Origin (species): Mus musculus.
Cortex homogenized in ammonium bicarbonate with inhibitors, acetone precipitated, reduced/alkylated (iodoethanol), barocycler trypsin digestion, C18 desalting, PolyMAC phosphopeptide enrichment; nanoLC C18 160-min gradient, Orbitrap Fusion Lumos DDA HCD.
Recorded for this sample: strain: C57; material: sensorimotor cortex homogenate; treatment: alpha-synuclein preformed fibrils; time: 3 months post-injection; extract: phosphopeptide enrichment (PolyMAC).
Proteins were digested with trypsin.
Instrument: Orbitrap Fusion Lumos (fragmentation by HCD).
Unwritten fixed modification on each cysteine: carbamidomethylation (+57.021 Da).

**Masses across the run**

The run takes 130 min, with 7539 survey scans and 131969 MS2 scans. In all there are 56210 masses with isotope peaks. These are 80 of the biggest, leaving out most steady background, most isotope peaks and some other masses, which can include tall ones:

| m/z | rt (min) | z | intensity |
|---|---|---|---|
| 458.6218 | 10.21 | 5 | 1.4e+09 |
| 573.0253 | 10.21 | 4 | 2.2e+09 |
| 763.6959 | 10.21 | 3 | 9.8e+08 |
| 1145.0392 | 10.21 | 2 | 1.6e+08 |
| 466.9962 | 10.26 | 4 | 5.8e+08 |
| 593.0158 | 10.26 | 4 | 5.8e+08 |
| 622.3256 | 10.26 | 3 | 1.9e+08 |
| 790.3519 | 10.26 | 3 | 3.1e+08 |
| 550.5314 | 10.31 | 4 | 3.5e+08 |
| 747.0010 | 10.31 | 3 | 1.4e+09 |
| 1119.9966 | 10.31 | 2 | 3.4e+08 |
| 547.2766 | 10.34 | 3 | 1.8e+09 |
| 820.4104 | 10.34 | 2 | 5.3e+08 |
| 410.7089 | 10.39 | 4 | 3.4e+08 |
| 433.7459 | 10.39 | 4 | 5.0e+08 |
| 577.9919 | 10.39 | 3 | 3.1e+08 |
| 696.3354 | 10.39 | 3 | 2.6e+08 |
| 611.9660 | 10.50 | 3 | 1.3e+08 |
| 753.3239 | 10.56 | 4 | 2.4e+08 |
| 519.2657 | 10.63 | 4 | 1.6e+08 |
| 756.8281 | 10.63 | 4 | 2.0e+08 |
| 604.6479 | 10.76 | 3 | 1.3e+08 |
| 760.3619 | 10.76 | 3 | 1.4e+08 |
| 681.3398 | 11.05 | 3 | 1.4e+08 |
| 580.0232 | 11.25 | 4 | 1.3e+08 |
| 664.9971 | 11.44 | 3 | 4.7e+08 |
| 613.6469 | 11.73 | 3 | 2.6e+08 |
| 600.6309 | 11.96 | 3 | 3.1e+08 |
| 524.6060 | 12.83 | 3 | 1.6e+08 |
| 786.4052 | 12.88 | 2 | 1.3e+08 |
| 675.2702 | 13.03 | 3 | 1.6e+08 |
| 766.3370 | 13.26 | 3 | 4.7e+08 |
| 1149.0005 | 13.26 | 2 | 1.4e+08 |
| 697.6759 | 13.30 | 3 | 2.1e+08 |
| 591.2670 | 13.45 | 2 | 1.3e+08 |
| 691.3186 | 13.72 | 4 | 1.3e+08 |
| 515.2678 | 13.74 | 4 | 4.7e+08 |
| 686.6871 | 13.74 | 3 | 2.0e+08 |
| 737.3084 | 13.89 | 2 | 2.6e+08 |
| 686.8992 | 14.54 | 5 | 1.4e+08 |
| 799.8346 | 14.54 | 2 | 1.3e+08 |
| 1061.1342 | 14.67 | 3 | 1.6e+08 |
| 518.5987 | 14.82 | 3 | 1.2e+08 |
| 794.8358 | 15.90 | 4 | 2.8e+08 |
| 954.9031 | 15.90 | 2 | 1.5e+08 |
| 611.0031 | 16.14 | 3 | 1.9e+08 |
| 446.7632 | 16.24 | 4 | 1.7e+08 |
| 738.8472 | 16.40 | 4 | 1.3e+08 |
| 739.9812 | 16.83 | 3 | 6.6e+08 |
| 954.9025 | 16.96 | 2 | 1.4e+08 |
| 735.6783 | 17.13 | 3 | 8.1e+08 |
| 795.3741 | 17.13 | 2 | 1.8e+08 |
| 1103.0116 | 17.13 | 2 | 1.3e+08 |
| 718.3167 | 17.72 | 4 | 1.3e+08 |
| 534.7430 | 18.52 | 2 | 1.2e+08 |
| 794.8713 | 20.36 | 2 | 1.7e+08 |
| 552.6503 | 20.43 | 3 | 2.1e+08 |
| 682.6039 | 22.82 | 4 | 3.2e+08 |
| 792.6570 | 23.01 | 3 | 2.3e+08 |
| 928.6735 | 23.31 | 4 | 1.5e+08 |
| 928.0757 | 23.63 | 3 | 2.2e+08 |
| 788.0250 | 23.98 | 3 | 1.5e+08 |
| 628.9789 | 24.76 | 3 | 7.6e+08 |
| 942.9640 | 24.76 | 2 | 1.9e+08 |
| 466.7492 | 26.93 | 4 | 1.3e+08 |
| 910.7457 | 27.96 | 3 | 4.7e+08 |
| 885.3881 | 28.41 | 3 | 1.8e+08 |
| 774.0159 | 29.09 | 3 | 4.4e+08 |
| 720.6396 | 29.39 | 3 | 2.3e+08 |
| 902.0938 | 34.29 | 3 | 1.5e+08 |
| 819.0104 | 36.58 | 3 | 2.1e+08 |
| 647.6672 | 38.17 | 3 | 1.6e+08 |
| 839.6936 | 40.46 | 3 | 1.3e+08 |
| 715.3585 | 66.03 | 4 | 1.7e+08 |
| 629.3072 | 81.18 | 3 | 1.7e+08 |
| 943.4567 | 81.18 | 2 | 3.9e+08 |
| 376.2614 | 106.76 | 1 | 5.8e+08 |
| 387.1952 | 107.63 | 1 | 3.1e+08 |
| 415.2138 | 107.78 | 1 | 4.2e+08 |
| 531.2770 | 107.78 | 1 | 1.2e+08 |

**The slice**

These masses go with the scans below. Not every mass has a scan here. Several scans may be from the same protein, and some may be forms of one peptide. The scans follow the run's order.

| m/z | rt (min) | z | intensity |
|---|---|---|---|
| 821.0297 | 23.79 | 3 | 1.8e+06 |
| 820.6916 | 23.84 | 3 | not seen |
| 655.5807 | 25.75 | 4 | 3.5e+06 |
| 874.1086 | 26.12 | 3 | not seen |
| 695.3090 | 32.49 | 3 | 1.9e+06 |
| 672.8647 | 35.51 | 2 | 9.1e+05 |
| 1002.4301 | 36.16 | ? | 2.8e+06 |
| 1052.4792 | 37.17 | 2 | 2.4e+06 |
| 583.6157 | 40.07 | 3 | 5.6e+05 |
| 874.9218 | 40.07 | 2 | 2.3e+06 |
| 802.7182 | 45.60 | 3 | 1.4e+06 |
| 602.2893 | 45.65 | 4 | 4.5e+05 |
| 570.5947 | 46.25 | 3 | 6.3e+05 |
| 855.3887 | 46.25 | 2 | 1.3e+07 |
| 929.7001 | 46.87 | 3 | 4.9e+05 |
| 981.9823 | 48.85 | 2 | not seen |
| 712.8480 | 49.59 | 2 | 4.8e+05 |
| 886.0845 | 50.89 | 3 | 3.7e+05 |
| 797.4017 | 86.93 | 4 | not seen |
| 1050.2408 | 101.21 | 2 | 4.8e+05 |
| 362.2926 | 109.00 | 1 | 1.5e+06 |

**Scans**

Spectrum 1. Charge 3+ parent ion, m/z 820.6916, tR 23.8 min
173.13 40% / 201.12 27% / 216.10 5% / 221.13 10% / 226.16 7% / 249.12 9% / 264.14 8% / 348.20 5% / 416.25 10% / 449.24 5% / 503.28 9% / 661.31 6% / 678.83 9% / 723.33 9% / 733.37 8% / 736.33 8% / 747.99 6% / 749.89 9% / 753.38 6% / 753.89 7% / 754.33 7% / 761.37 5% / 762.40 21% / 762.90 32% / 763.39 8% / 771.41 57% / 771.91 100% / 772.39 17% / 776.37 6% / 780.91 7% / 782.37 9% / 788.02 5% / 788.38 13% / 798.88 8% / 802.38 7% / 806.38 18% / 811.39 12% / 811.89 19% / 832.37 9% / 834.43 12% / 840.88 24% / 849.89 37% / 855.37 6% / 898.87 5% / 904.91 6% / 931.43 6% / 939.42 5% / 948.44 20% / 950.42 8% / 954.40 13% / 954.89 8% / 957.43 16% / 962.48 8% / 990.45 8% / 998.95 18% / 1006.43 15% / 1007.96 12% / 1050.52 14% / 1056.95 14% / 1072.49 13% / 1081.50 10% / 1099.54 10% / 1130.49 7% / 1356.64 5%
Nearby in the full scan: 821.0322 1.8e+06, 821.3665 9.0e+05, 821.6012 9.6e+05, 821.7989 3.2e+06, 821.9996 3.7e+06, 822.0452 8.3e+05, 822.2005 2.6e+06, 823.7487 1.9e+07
Peaks accounted for: 173.13 (a2), 201.12 (b2), 348.20 (b3), 416.25 (y4), 449.24 (b4), 503.28 (y5), 678.83 (y13++), 733.37 (y7), 788.02 (parent-H3PO4+++), 806.38 (y16-H3PO4++), 834.43 (y8), 849.89 (y17-H3PO4++), 855.37 (y16++), 898.87 (y17++), 954.40 (y18-NH3++), 957.43 (y19-H3PO4++), 962.48 (y9), 1006.43 (y19++), 1007.96 (y20-H3PO4++), 1056.95 (y20++), 1081.50 (y21-H3PO4++), 1099.54 (y10), 1130.49 (y21++), 1356.64 (y13)
Sequences that fit:
* SLFTSQSS[Phospho]GEGEAHQTTESPTAK, very likely
Source protein: Inactive tyrosine-protein kinase PEAK1 (Peak1, Q69Z38)

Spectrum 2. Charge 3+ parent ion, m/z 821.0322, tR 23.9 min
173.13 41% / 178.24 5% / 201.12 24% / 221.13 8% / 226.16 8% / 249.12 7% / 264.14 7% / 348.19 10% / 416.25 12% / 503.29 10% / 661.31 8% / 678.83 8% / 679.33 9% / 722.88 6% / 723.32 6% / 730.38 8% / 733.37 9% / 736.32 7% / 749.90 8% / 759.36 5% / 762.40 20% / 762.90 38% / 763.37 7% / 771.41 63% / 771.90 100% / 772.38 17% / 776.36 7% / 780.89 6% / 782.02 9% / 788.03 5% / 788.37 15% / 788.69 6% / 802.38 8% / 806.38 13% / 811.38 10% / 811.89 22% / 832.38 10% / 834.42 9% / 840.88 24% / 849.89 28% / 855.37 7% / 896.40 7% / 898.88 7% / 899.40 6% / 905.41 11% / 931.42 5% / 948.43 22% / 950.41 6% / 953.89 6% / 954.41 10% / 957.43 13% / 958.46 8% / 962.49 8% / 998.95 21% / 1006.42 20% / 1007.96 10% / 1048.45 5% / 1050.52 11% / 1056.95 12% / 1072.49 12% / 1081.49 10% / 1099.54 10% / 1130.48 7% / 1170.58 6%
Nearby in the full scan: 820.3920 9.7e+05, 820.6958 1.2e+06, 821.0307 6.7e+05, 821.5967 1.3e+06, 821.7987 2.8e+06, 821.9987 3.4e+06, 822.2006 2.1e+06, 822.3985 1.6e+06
Peaks accounted for: 173.13 (a2), 201.12 (b2), 348.19 (b3), 416.25 (y4), 503.29 (y5), 678.83 (y13++), 679.33 (y13++ M+1), 733.37 (y7), 788.03 (parent-H3PO4+++), 806.38 (y16-H3PO4++), 834.42 (y8), 849.89 (y17-H3PO4++), 855.37 (y16++), 898.88 (y17++), 953.89 (y18-H2O++), 954.41 (y18-NH3++), 957.43 (y19-H3PO4++), 962.49 (y9), 1006.42 (y19++), 1007.96 (y20-H3PO4++), 1056.95 (y20++), 1081.49 (y21-H3PO4++), 1099.54 (y10), 1130.48 (y21++), 1170.58 (y11)
Sequences that fit:
* SLFTSQSS[Phospho]GEGEAHQTTESPTAK selected as M+1, very likely
* SLFTSQS[Phospho]SGEGEAHQTTESPTAK selected as M+1, long shot
Source protein: Inactive tyrosine-protein kinase PEAK1 (Peak1, Q69Z38)

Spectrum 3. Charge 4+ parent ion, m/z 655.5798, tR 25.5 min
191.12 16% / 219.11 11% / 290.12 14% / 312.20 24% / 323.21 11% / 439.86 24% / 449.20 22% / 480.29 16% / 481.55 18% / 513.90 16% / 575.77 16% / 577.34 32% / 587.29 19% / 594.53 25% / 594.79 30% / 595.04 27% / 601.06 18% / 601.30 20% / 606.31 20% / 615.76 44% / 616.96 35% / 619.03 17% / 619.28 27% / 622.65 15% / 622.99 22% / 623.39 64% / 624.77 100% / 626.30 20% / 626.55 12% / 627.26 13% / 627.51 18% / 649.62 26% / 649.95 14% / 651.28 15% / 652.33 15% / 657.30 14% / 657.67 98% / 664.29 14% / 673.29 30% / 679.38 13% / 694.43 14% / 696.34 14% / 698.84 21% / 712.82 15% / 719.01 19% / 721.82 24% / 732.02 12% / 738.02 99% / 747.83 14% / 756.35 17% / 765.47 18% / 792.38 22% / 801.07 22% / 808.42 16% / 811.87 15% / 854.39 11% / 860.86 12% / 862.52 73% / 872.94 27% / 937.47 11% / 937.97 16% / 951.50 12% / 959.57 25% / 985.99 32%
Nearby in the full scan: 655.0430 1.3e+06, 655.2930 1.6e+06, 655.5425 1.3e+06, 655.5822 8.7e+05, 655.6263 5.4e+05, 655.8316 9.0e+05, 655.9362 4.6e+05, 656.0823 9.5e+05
Peaks accounted for: 191.12 (a2), 219.11 (b2), 312.20 (y6++), 323.21 (PPK internal), 480.29 (y10++), 577.34 (y12++), 601.06 (y24++++), 601.30 (y24++++ M+1), 623.39 (y6), 694.43 (y7), 765.47 (y8), 801.07 (y24+++), 862.52 (y9), 959.57 (y10)
Sequences that fit:
* FAPPAESGS[Phospho]PSKETPPPPAAPPKPGK, toss-up
* FAPPAESGSPSKET[Phospho]PPPPAAPPKPGK, long shot
* FAPPAES[Phospho]GSPSKETPPPPAAPPKPGK, long shot
* FAPPAESGSPS[Phospho]KETPPPPAAPPKPGK, long shot
Source protein: Ras association (RalGDS/AF-6) and pleckstrin homology domains 1 (Raph1, F2Z3U3)

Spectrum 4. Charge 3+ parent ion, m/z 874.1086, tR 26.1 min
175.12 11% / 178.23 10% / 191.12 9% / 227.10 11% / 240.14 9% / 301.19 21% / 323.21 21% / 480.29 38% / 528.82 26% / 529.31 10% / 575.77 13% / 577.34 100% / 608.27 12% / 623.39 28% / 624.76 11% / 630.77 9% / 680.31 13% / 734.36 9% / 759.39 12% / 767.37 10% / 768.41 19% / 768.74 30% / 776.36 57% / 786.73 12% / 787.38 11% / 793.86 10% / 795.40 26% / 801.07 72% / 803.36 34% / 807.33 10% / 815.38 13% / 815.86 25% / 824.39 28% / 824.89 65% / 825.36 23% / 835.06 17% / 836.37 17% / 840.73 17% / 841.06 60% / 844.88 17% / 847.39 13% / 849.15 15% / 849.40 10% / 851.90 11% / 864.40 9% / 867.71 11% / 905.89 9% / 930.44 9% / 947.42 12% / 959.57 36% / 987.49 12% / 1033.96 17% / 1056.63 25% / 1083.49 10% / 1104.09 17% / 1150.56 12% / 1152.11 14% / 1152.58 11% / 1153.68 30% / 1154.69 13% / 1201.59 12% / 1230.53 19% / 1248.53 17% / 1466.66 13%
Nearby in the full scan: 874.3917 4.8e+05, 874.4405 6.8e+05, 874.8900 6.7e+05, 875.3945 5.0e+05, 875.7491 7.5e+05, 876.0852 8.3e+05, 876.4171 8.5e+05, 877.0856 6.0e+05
Peaks accounted for: 191.12 (a2), 240.14 (PAA internal), 301.19 (y3), 323.21 (PPK internal), 480.29 (y10++), 528.82 (y11++), 577.34 (y12++), 623.39 (y6), 801.07 (y24+++), 959.57 (y10), 1056.63 (y11), 1152.11 (y24-H3PO4++), 1152.58 (y23++), 1153.68 (y12)
Sequences that fit:
* FAPPAESGSPSKET[Phospho]PPPPAAPPKPGK selected as M+1, toss-up
* FAPPAESGS[Phospho]PSKETPPPPAAPPKPGK selected as M+1, long shot
* FAPPAESGSPS[Phospho]KETPPPPAAPPKPGK selected as M+1, long shot
* FAPPAES[Phospho]GSPSKETPPPPAAPPKPGK selected as M+1, long shot
Source protein: Ras association (RalGDS/AF-6) and pleckstrin homology domains 1 (Raph1, F2Z3U3)

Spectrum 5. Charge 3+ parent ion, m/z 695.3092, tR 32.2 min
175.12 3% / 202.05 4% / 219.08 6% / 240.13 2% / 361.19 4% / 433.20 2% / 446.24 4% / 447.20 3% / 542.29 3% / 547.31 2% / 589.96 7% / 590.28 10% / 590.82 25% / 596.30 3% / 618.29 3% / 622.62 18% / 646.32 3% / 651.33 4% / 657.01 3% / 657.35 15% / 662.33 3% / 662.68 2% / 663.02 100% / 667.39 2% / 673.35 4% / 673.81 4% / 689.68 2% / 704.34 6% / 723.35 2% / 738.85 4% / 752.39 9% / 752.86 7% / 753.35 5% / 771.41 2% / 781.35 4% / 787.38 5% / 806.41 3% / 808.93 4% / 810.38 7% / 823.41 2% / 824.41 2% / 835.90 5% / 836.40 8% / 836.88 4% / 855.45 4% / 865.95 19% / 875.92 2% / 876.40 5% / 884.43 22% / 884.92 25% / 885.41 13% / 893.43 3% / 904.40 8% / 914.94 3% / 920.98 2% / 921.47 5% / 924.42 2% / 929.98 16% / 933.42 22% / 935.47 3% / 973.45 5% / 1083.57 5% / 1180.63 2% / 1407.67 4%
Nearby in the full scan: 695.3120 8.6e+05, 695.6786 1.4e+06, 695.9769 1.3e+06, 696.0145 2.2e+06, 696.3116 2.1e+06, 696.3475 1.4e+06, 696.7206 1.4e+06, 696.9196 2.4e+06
Peaks accounted for: 175.12 (y1), 219.08 (b2), 622.62 (y16+++), 704.34 (y12++), 723.35 (y6), 738.85 (y13-H3PO4++), 787.38 (y14-H3PO4++), 810.38 (y7), 835.90 (y15-H3PO4++), 884.43 (y16-H3PO4++), 924.42 (y16-H2O++), 933.42 (y16++), 973.45 (y8), 1407.67 (y12)
Sequences that fit:
* AM[Oxidation]PPPS[Phospho]PSLHYSTLSCSR, near certain
Source protein: Protein shisa-7 (Shisa7, Q8C3Q5)

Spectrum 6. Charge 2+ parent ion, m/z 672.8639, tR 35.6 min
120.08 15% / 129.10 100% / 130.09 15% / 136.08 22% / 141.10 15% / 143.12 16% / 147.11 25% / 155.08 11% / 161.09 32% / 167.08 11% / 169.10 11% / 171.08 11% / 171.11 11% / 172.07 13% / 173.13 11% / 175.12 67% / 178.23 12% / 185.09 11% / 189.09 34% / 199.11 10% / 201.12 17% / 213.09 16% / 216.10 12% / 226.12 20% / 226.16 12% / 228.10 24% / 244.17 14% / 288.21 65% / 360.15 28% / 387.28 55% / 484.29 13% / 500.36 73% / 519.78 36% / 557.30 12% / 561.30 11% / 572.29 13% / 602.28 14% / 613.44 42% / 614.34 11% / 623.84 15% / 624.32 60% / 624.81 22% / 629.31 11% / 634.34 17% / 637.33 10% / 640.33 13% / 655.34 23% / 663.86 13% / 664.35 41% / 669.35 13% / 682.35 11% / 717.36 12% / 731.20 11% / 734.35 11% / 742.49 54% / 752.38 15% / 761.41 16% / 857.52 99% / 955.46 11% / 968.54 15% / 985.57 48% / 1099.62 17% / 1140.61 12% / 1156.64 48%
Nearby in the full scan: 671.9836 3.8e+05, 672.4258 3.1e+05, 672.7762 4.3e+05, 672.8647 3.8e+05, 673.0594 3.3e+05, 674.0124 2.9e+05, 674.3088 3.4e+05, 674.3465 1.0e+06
Peaks accounted for: 161.09 (a2), 171.08 (b2-H2O), 172.07 (GN internal), 175.12 (y1), 189.09 (b2), 228.10 (b3-H2O), 288.21 (y2), 360.15 (b4), 387.28 (y3), 484.29 (y8-H2O++), 500.36 (y4), 613.44 (y5), 663.86 (parent-H2O++), 664.35 (parent-NH3++), 742.49 (y6), 857.52 (y7), 968.54 (y8-NH3), 985.57 (y8), 1099.62 (y9), 1156.64 (y10)
Sequences that fit:
* TSGNQDEILVIR, near certain
Source protein: Dynamin-1 (Dnm1, P39053)

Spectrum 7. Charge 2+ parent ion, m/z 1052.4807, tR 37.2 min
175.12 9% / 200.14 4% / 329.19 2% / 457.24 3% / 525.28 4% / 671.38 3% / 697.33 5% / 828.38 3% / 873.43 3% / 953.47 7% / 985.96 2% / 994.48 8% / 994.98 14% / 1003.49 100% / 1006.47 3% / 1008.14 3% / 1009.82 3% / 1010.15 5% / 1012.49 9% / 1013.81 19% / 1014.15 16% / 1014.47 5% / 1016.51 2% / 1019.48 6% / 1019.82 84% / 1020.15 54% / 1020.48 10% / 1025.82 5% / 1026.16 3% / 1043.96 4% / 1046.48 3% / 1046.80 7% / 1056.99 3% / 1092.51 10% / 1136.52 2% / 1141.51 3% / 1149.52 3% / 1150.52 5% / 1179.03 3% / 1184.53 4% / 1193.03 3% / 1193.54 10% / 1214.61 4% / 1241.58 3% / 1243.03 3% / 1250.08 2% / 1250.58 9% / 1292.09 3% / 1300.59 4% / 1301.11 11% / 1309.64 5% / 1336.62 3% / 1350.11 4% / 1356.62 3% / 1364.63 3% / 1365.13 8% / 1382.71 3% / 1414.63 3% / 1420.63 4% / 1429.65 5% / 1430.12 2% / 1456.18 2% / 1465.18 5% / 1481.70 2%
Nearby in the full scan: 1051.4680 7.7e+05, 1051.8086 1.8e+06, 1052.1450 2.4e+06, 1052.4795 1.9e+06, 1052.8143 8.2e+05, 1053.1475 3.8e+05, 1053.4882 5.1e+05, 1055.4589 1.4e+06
Peaks accounted for: 175.12 (y1), 525.28 (b5-H3PO4), 697.33 (b7-H3PO4), 953.47 (y9), 1003.49 (parent-H3PO4++), 1043.96 (parent-NH3++), 1309.64 (y12), 1481.70 (y14)
Sequences that fit:
* RIEGS[Phospho]GDQIDTYELSGGAR, toss-up
Source protein: Dynamin-1 (Dnm1, P39053), if the peptide is right

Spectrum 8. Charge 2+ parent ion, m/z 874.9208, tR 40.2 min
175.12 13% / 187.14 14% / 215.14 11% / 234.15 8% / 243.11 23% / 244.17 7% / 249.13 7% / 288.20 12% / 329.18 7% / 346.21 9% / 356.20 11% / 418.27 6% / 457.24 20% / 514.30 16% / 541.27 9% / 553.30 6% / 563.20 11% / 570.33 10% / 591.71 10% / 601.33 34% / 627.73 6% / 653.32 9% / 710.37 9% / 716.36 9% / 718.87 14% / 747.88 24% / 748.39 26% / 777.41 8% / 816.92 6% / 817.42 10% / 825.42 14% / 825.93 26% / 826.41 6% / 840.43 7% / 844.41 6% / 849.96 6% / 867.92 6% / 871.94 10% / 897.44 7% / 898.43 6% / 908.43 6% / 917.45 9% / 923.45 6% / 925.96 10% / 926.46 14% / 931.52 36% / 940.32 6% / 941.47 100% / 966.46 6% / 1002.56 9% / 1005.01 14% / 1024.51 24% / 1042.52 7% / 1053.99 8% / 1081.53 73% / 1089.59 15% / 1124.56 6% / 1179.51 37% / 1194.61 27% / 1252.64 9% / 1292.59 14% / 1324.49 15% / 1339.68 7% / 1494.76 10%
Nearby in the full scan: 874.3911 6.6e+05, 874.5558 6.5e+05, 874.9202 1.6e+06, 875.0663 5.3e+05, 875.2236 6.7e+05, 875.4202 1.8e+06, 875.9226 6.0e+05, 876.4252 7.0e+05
Peaks accounted for: 175.12 (y1), 187.14 (a2), 215.14 (b2), 243.11 (NQ internal), 288.20 (y2), 329.18 (b3), 356.20 (LNQ internal), 457.24 (b4), 514.30 (y4), 541.27 (y10-H3PO4++), 553.30 (b5-NH3), 570.33 (b5), 601.33 (y5), 716.36 (y6), 718.87 (y13-H3PO4++), 825.93 (parent-H3PO4++), 826.41 (y7-H2O), 923.45 (y8-H2O), 941.47 (y8), 1024.51 (y9-H3PO4), 1081.53 (y10-H3PO4), 1179.51 (y10), 1194.61 (y11-H3PO4), 1292.59 (y11)
Sequences that fit:
* TLNQLGT[Phospho]PQDSPELR, near certain
Source protein: Syntaxin-7 (Stx7, O70439)

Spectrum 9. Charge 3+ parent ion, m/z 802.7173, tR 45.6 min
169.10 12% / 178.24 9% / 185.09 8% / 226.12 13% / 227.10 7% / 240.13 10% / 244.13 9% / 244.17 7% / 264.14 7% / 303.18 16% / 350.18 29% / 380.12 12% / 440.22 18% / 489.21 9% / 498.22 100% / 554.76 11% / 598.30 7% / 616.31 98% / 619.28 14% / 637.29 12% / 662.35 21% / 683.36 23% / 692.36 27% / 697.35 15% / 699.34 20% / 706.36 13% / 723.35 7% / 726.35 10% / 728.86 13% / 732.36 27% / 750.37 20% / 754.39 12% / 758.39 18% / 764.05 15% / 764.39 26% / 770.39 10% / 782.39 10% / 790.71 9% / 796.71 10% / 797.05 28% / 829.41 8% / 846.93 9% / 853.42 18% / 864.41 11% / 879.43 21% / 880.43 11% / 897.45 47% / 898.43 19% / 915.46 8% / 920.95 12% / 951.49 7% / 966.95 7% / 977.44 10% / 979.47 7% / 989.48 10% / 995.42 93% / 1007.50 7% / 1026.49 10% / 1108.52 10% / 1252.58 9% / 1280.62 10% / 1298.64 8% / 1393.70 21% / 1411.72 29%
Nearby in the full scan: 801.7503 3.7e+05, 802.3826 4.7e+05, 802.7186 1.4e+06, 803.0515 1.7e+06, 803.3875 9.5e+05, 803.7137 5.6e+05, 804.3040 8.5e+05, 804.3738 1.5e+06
Peaks accounted for: 185.09 (PS internal), 244.13 (DK internal), 303.18 (y2), 350.18 (y6-H3PO4++), 380.12 (PTT[Phospho] internal), 489.21 (y8-H2O++), 498.22 (y8++), 554.76 (y9++), 598.30 (y5-H2O), 616.31 (y5), 619.28 (b5-H2O), 637.29 (b5), 697.35 (b12-H2O++), 699.34 (y6-H3PO4), 706.36 (b12++), 732.36 (b6-H2O), 750.37 (b6), 796.71 (parent-H2O+++), 797.05 (parent-NH3+++), 846.93 (b15-H3PO4++), 897.45 (y8-H3PO4), 995.42 (y8), 1108.52 (y9), 1280.62 (b11-H2O), 1298.64 (b11), 1393.70 (b12-H2O), 1411.72 (b12)
Sequences that fit:
* ETDKYIKEFGSLPTT[Phospho]PSEQR, very likely
Source protein: Syntaxin-7 (Stx7, O70439)

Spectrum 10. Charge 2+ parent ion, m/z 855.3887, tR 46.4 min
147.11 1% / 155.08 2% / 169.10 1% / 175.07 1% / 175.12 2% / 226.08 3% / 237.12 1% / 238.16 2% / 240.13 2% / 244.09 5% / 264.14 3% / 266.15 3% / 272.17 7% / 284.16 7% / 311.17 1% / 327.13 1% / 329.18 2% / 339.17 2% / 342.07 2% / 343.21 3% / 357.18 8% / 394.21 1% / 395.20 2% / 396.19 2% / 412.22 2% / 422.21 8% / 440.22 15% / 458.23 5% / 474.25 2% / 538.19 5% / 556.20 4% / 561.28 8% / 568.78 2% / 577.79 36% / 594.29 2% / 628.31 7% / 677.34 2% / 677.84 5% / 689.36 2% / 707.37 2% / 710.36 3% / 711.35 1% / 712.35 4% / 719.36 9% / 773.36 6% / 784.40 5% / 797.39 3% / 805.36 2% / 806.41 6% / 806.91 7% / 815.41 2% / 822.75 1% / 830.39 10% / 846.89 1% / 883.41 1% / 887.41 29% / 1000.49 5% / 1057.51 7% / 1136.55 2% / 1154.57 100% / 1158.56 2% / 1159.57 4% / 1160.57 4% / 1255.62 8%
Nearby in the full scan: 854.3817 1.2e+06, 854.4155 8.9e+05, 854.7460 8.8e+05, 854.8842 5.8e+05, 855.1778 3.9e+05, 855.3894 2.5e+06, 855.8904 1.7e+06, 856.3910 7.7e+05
Peaks accounted for: 155.08 (PG internal), 169.10 (AP internal), 175.07 (b2), 175.12 (y1), 244.09 (b3-H3PO4), 272.17 (y2), 327.13 (GGPD internal), 342.07 (b3), 343.21 (y3), 357.18 (b4-H3PO4), 458.23 (b5-H3PO4), 474.25 (y4), 538.19 (b5-H2O), 556.20 (b5), 561.28 (y5), 568.78 (y12-H2O++), 577.79 (y12++), 628.31 (y13++), 719.36 (y15-H3PO4++), 773.36 (y7), 805.36 (b8-H2O), 830.39 (y8), 887.41 (y9), 1000.49 (y10), 1057.51 (y11), 1136.55 (y12-H2O), 1154.57 (y12), 1255.62 (y13)
Sequences that fit:
* SSS[Phospho]LTPGLGGPDSMAPR, near certain
Source protein: Protein shisa-7 (Shisa7, Q8C3Q5)

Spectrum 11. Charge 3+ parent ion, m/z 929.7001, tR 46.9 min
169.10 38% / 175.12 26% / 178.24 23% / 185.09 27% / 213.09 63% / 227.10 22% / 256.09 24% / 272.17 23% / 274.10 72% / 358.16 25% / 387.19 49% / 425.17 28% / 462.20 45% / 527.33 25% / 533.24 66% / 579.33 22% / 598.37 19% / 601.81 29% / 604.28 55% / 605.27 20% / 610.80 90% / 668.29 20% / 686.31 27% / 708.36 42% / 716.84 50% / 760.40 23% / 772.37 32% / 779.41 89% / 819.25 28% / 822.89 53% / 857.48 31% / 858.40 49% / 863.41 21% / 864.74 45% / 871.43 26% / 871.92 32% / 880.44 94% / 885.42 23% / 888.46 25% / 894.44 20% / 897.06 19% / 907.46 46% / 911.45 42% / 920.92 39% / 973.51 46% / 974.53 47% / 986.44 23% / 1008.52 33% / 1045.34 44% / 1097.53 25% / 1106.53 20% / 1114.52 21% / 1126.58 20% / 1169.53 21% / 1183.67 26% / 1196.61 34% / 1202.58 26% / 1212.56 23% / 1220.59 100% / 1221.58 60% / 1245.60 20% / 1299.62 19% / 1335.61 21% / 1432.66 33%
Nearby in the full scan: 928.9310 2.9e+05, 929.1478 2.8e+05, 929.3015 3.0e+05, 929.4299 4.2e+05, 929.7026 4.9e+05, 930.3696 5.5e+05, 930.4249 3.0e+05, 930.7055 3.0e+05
Peaks accounted for: 175.12 (y1), 425.17 (PDPD internal), 579.33 (y5), 601.81 (y11-H2O++), 610.80 (y11++), 708.36 (y6), 716.84 (y13++), 779.41 (y7), 819.25 (b7-H3PO4), 822.89 (y15++), 907.46 (y8), 1008.52 (y9), 1045.34 (b9-H3PO4), 1202.58 (y11-H2O), 1220.59 (y11), 1335.61 (y12), 1432.66 (y13)
Sequences that fit:
* S[Phospho]CEEESDPEPDPDPDTQAEAYVAR, likely
* SCEEES[Phospho]DPEPDPDPDTQAEAYVAR, long shot
Source protein: F-box/WD repeat-containing protein 9 (Fbxw9, F8VPX2)

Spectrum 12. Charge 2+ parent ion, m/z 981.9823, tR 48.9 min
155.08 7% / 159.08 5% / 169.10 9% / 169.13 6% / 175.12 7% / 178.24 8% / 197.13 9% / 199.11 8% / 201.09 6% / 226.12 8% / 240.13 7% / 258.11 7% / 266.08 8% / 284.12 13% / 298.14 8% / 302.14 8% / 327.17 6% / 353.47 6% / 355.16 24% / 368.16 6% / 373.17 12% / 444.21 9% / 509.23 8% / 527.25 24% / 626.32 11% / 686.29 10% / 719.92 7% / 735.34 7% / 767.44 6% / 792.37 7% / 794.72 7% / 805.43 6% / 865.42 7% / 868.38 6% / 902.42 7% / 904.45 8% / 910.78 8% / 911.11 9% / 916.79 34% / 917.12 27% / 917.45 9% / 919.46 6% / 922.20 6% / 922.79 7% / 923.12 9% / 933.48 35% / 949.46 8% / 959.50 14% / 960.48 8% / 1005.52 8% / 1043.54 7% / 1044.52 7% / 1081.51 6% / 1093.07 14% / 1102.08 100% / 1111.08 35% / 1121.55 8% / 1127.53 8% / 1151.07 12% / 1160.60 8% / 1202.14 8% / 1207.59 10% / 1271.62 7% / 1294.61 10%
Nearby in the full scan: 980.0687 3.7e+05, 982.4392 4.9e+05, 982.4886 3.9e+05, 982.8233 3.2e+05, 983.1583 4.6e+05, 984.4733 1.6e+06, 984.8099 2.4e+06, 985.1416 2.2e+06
Peaks accounted for: nothing assigned
Sequences that fit: unassigned

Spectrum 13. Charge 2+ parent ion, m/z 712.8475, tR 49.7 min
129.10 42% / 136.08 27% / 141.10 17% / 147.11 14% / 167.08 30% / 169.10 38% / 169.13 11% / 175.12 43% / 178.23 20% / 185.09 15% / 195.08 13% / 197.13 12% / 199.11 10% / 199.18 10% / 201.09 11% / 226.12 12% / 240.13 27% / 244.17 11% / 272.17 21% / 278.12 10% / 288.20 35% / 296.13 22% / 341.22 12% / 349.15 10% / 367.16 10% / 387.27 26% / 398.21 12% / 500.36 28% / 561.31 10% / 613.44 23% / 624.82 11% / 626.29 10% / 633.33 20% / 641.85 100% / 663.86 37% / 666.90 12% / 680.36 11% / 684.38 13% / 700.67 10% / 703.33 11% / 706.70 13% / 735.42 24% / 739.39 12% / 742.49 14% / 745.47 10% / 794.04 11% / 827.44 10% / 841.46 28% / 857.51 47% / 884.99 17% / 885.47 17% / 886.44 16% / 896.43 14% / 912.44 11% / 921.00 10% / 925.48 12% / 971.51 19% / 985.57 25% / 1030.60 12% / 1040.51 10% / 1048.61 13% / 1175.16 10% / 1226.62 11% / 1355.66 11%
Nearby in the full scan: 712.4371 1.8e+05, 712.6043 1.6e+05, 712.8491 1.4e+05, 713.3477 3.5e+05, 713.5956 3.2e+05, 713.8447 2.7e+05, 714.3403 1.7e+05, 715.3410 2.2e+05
Against scan 6, this peptide measures about 79.97 Da heavier. The peaks in common include scan 6's y1, y2, y3, y4, y5, y6, y7 and y8.
Peaks accounted for: 175.12 (y1), 288.20 (y2), 387.27 (y3), 500.36 (y4), 613.44 (y5), 663.86 (parent-H3PO4++), 742.49 (y6), 857.51 (y7), 985.57 (y8)
Sequences that fit:
* TS[Phospho]GNQDEILVIR, likely
* T[Phospho]SGNQDEILVIR, long shot
Source protein: Dynamin-1 (Dnm1, P39053)

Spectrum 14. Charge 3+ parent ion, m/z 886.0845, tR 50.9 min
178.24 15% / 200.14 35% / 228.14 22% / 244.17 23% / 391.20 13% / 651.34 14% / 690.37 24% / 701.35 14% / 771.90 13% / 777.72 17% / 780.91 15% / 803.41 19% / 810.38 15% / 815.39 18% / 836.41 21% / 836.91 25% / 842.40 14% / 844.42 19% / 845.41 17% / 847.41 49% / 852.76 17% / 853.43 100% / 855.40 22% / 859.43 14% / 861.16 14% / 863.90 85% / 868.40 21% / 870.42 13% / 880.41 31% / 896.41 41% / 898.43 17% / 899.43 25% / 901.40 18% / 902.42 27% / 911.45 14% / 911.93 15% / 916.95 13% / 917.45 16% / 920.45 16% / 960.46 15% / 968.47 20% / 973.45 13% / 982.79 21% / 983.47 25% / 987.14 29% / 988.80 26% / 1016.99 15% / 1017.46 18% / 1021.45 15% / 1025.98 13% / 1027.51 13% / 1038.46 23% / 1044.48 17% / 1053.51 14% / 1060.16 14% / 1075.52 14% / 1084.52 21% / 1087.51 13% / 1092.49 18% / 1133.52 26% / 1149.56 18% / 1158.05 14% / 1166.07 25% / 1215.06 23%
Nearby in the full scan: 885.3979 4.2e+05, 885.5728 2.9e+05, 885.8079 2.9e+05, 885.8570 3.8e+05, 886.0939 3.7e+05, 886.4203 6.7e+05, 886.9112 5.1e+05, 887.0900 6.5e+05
Peaks accounted for: 200.14 (a2), 228.14 (b2), 244.17 (y2), 391.20 (b3), 803.41 (y7-H3PO4), 810.38 (y20+++), 847.41 (b7-H2O), 853.43 (parent-H3PO4+++), 880.41 (parent-NH3+++), 896.41 (y15++), 911.45 (y16-H3PO4++), 960.46 (y16++), 1016.99 (b17++), 1017.46 (y17-NH3++), 1025.98 (y17++), 1027.51 (y18-H3PO4++), 1038.46 (y8), 1084.52 (y19-H3PO4++), 1133.52 (y19++), 1158.05 (b20-H3PO4++), 1166.07 (y20-H3PO4++), 1215.06 (y20++)
Sequences that fit:
* NLYNTMKPSNLDNLHYNVNS[Phospho]PK, very likely
Source protein: Protein shisa-7 (Shisa7, Q8C3Q5)

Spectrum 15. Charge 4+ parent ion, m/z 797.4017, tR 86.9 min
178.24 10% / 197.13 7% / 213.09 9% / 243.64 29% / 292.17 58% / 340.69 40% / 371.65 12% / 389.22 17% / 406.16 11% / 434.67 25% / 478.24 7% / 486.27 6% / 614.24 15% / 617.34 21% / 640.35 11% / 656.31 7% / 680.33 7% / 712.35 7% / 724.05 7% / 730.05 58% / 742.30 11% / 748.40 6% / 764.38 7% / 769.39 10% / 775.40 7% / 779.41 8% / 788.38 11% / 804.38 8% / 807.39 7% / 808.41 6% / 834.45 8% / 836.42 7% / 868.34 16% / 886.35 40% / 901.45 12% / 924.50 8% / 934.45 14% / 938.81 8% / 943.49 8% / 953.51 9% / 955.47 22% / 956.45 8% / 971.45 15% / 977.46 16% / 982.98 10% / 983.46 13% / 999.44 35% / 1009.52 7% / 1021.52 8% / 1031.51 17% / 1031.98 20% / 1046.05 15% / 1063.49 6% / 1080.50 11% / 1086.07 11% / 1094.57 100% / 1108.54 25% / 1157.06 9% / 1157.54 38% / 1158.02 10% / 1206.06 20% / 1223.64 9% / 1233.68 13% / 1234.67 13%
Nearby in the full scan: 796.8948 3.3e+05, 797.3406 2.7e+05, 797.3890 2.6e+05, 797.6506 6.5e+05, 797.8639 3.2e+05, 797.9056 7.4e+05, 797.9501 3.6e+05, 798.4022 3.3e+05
Peaks accounted for: 197.13 (PV internal), 213.09 (DP internal), 371.65 (b6++), 406.16 (b7-H2O++), 434.67 (b8-H2O++), 614.24 (b5), 617.34 (y10++), 730.05 (y19+++), 742.30 (b6), 788.38 (b8-H3PO4), 868.34 (b8-H2O), 886.35 (b8), 901.45 (b9-H3PO4), 943.49 (y16-NH3++), 977.46 (b18++), 999.44 (b9), 1046.05 (y18++), 1086.07 (y19-NH3++), 1094.57 (y19++), 1233.68 (y10)
Sequences that fit:
* [Acetyl]-AHS[Phospho]PVQSGLPGMQNLKADPEELFTKLEK, toss-up
Source protein: Serine/threonine-protein kinase 24 (Stk24, Q99KH8), if the peptide is right

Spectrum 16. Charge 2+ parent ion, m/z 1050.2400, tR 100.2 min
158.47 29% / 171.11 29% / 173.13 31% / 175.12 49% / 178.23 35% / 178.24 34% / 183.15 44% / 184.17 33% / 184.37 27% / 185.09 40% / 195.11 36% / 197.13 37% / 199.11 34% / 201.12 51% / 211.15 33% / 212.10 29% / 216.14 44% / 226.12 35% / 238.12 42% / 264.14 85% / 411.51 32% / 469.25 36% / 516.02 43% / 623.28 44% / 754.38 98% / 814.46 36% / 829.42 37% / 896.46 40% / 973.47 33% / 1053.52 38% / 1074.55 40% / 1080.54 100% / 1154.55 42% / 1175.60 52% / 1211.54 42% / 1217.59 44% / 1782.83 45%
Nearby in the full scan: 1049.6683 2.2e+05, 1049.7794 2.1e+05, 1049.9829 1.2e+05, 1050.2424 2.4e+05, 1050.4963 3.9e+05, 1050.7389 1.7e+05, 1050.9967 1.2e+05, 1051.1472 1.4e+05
Peaks accounted for: nothing assigned
Sequences that fit: no confident match

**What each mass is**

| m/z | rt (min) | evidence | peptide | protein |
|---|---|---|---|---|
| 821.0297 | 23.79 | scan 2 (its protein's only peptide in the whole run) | SLFTSQSS[Phospho]GEGEAHQTTESPTAK selected as M+1 (site uncertain) | Peak1 (rests on one peptide) |
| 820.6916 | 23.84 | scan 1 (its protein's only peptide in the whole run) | SLFTSQSS[Phospho]GEGEAHQTTESPTAK | Peak1 (rests on one peptide) |
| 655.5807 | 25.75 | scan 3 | FAPPAESGS[Phospho]PSKETPPPPAAPPKPGK (site uncertain) | Raph1 |
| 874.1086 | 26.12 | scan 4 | FAPPAESGSPSKET[Phospho]PPPPAAPPKPGK selected as M+1 (site uncertain) | Raph1 |
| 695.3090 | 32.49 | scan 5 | AM[Oxidation]PPPS[Phospho]PSLHYSTLSCSR | Shisa7 |
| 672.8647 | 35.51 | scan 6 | TSGNQDEILVIR | Dnm1 |
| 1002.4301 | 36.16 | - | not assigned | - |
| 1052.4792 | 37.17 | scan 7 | RIEGS[Phospho]GDQIDTYELSGGAR (uncertain) | Dnm1, if the peptide is right |
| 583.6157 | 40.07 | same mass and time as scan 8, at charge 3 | TLNQLGT[Phospho]PQDSPELR | Stx7 |
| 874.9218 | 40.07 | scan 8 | TLNQLGT[Phospho]PQDSPELR | Stx7 |
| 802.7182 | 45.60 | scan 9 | ETDKYIKEFGSLPTT[Phospho]PSEQR | Stx7 |
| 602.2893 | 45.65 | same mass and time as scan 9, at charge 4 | ETDKYIKEFGSLPTT[Phospho]PSEQR | Stx7 |
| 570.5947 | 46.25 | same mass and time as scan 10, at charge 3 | SSS[Phospho]LTPGLGGPDSMAPR | Shisa7 |
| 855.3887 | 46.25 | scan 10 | SSS[Phospho]LTPGLGGPDSMAPR | Shisa7 |
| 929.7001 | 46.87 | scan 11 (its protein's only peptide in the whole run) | S[Phospho]CEEESDPEPDPDPDTQAEAYVAR (site uncertain) | Fbxw9 (rests on one peptide) |
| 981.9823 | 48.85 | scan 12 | not assigned | - |
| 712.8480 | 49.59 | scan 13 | TS[Phospho]GNQDEILVIR (site uncertain) | Dnm1 |
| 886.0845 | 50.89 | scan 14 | NLYNTMKPSNLDNLHYNVNS[Phospho]PK | Shisa7 |
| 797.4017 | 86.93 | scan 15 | [Acetyl]-AHS[Phospho]PVQSGLPGMQNLKADPEELFTKLEK (uncertain) | Stk24, if the peptide is right |
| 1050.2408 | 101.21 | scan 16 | not assigned | - |
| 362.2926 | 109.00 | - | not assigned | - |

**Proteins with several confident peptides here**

- Scans 5, 10 and 14: 3 peptides of Protein shisa-7 (Shisa7, Q8C3Q5). These scans cover residues 248-264, 268-289 and 299-316 of its 558 residues.
- Scans 8 and 9: 2 peptides of Syntaxin-7 (Stx7, O70439). These scans cover residues 35-49 and 65-84 of its 261 residues.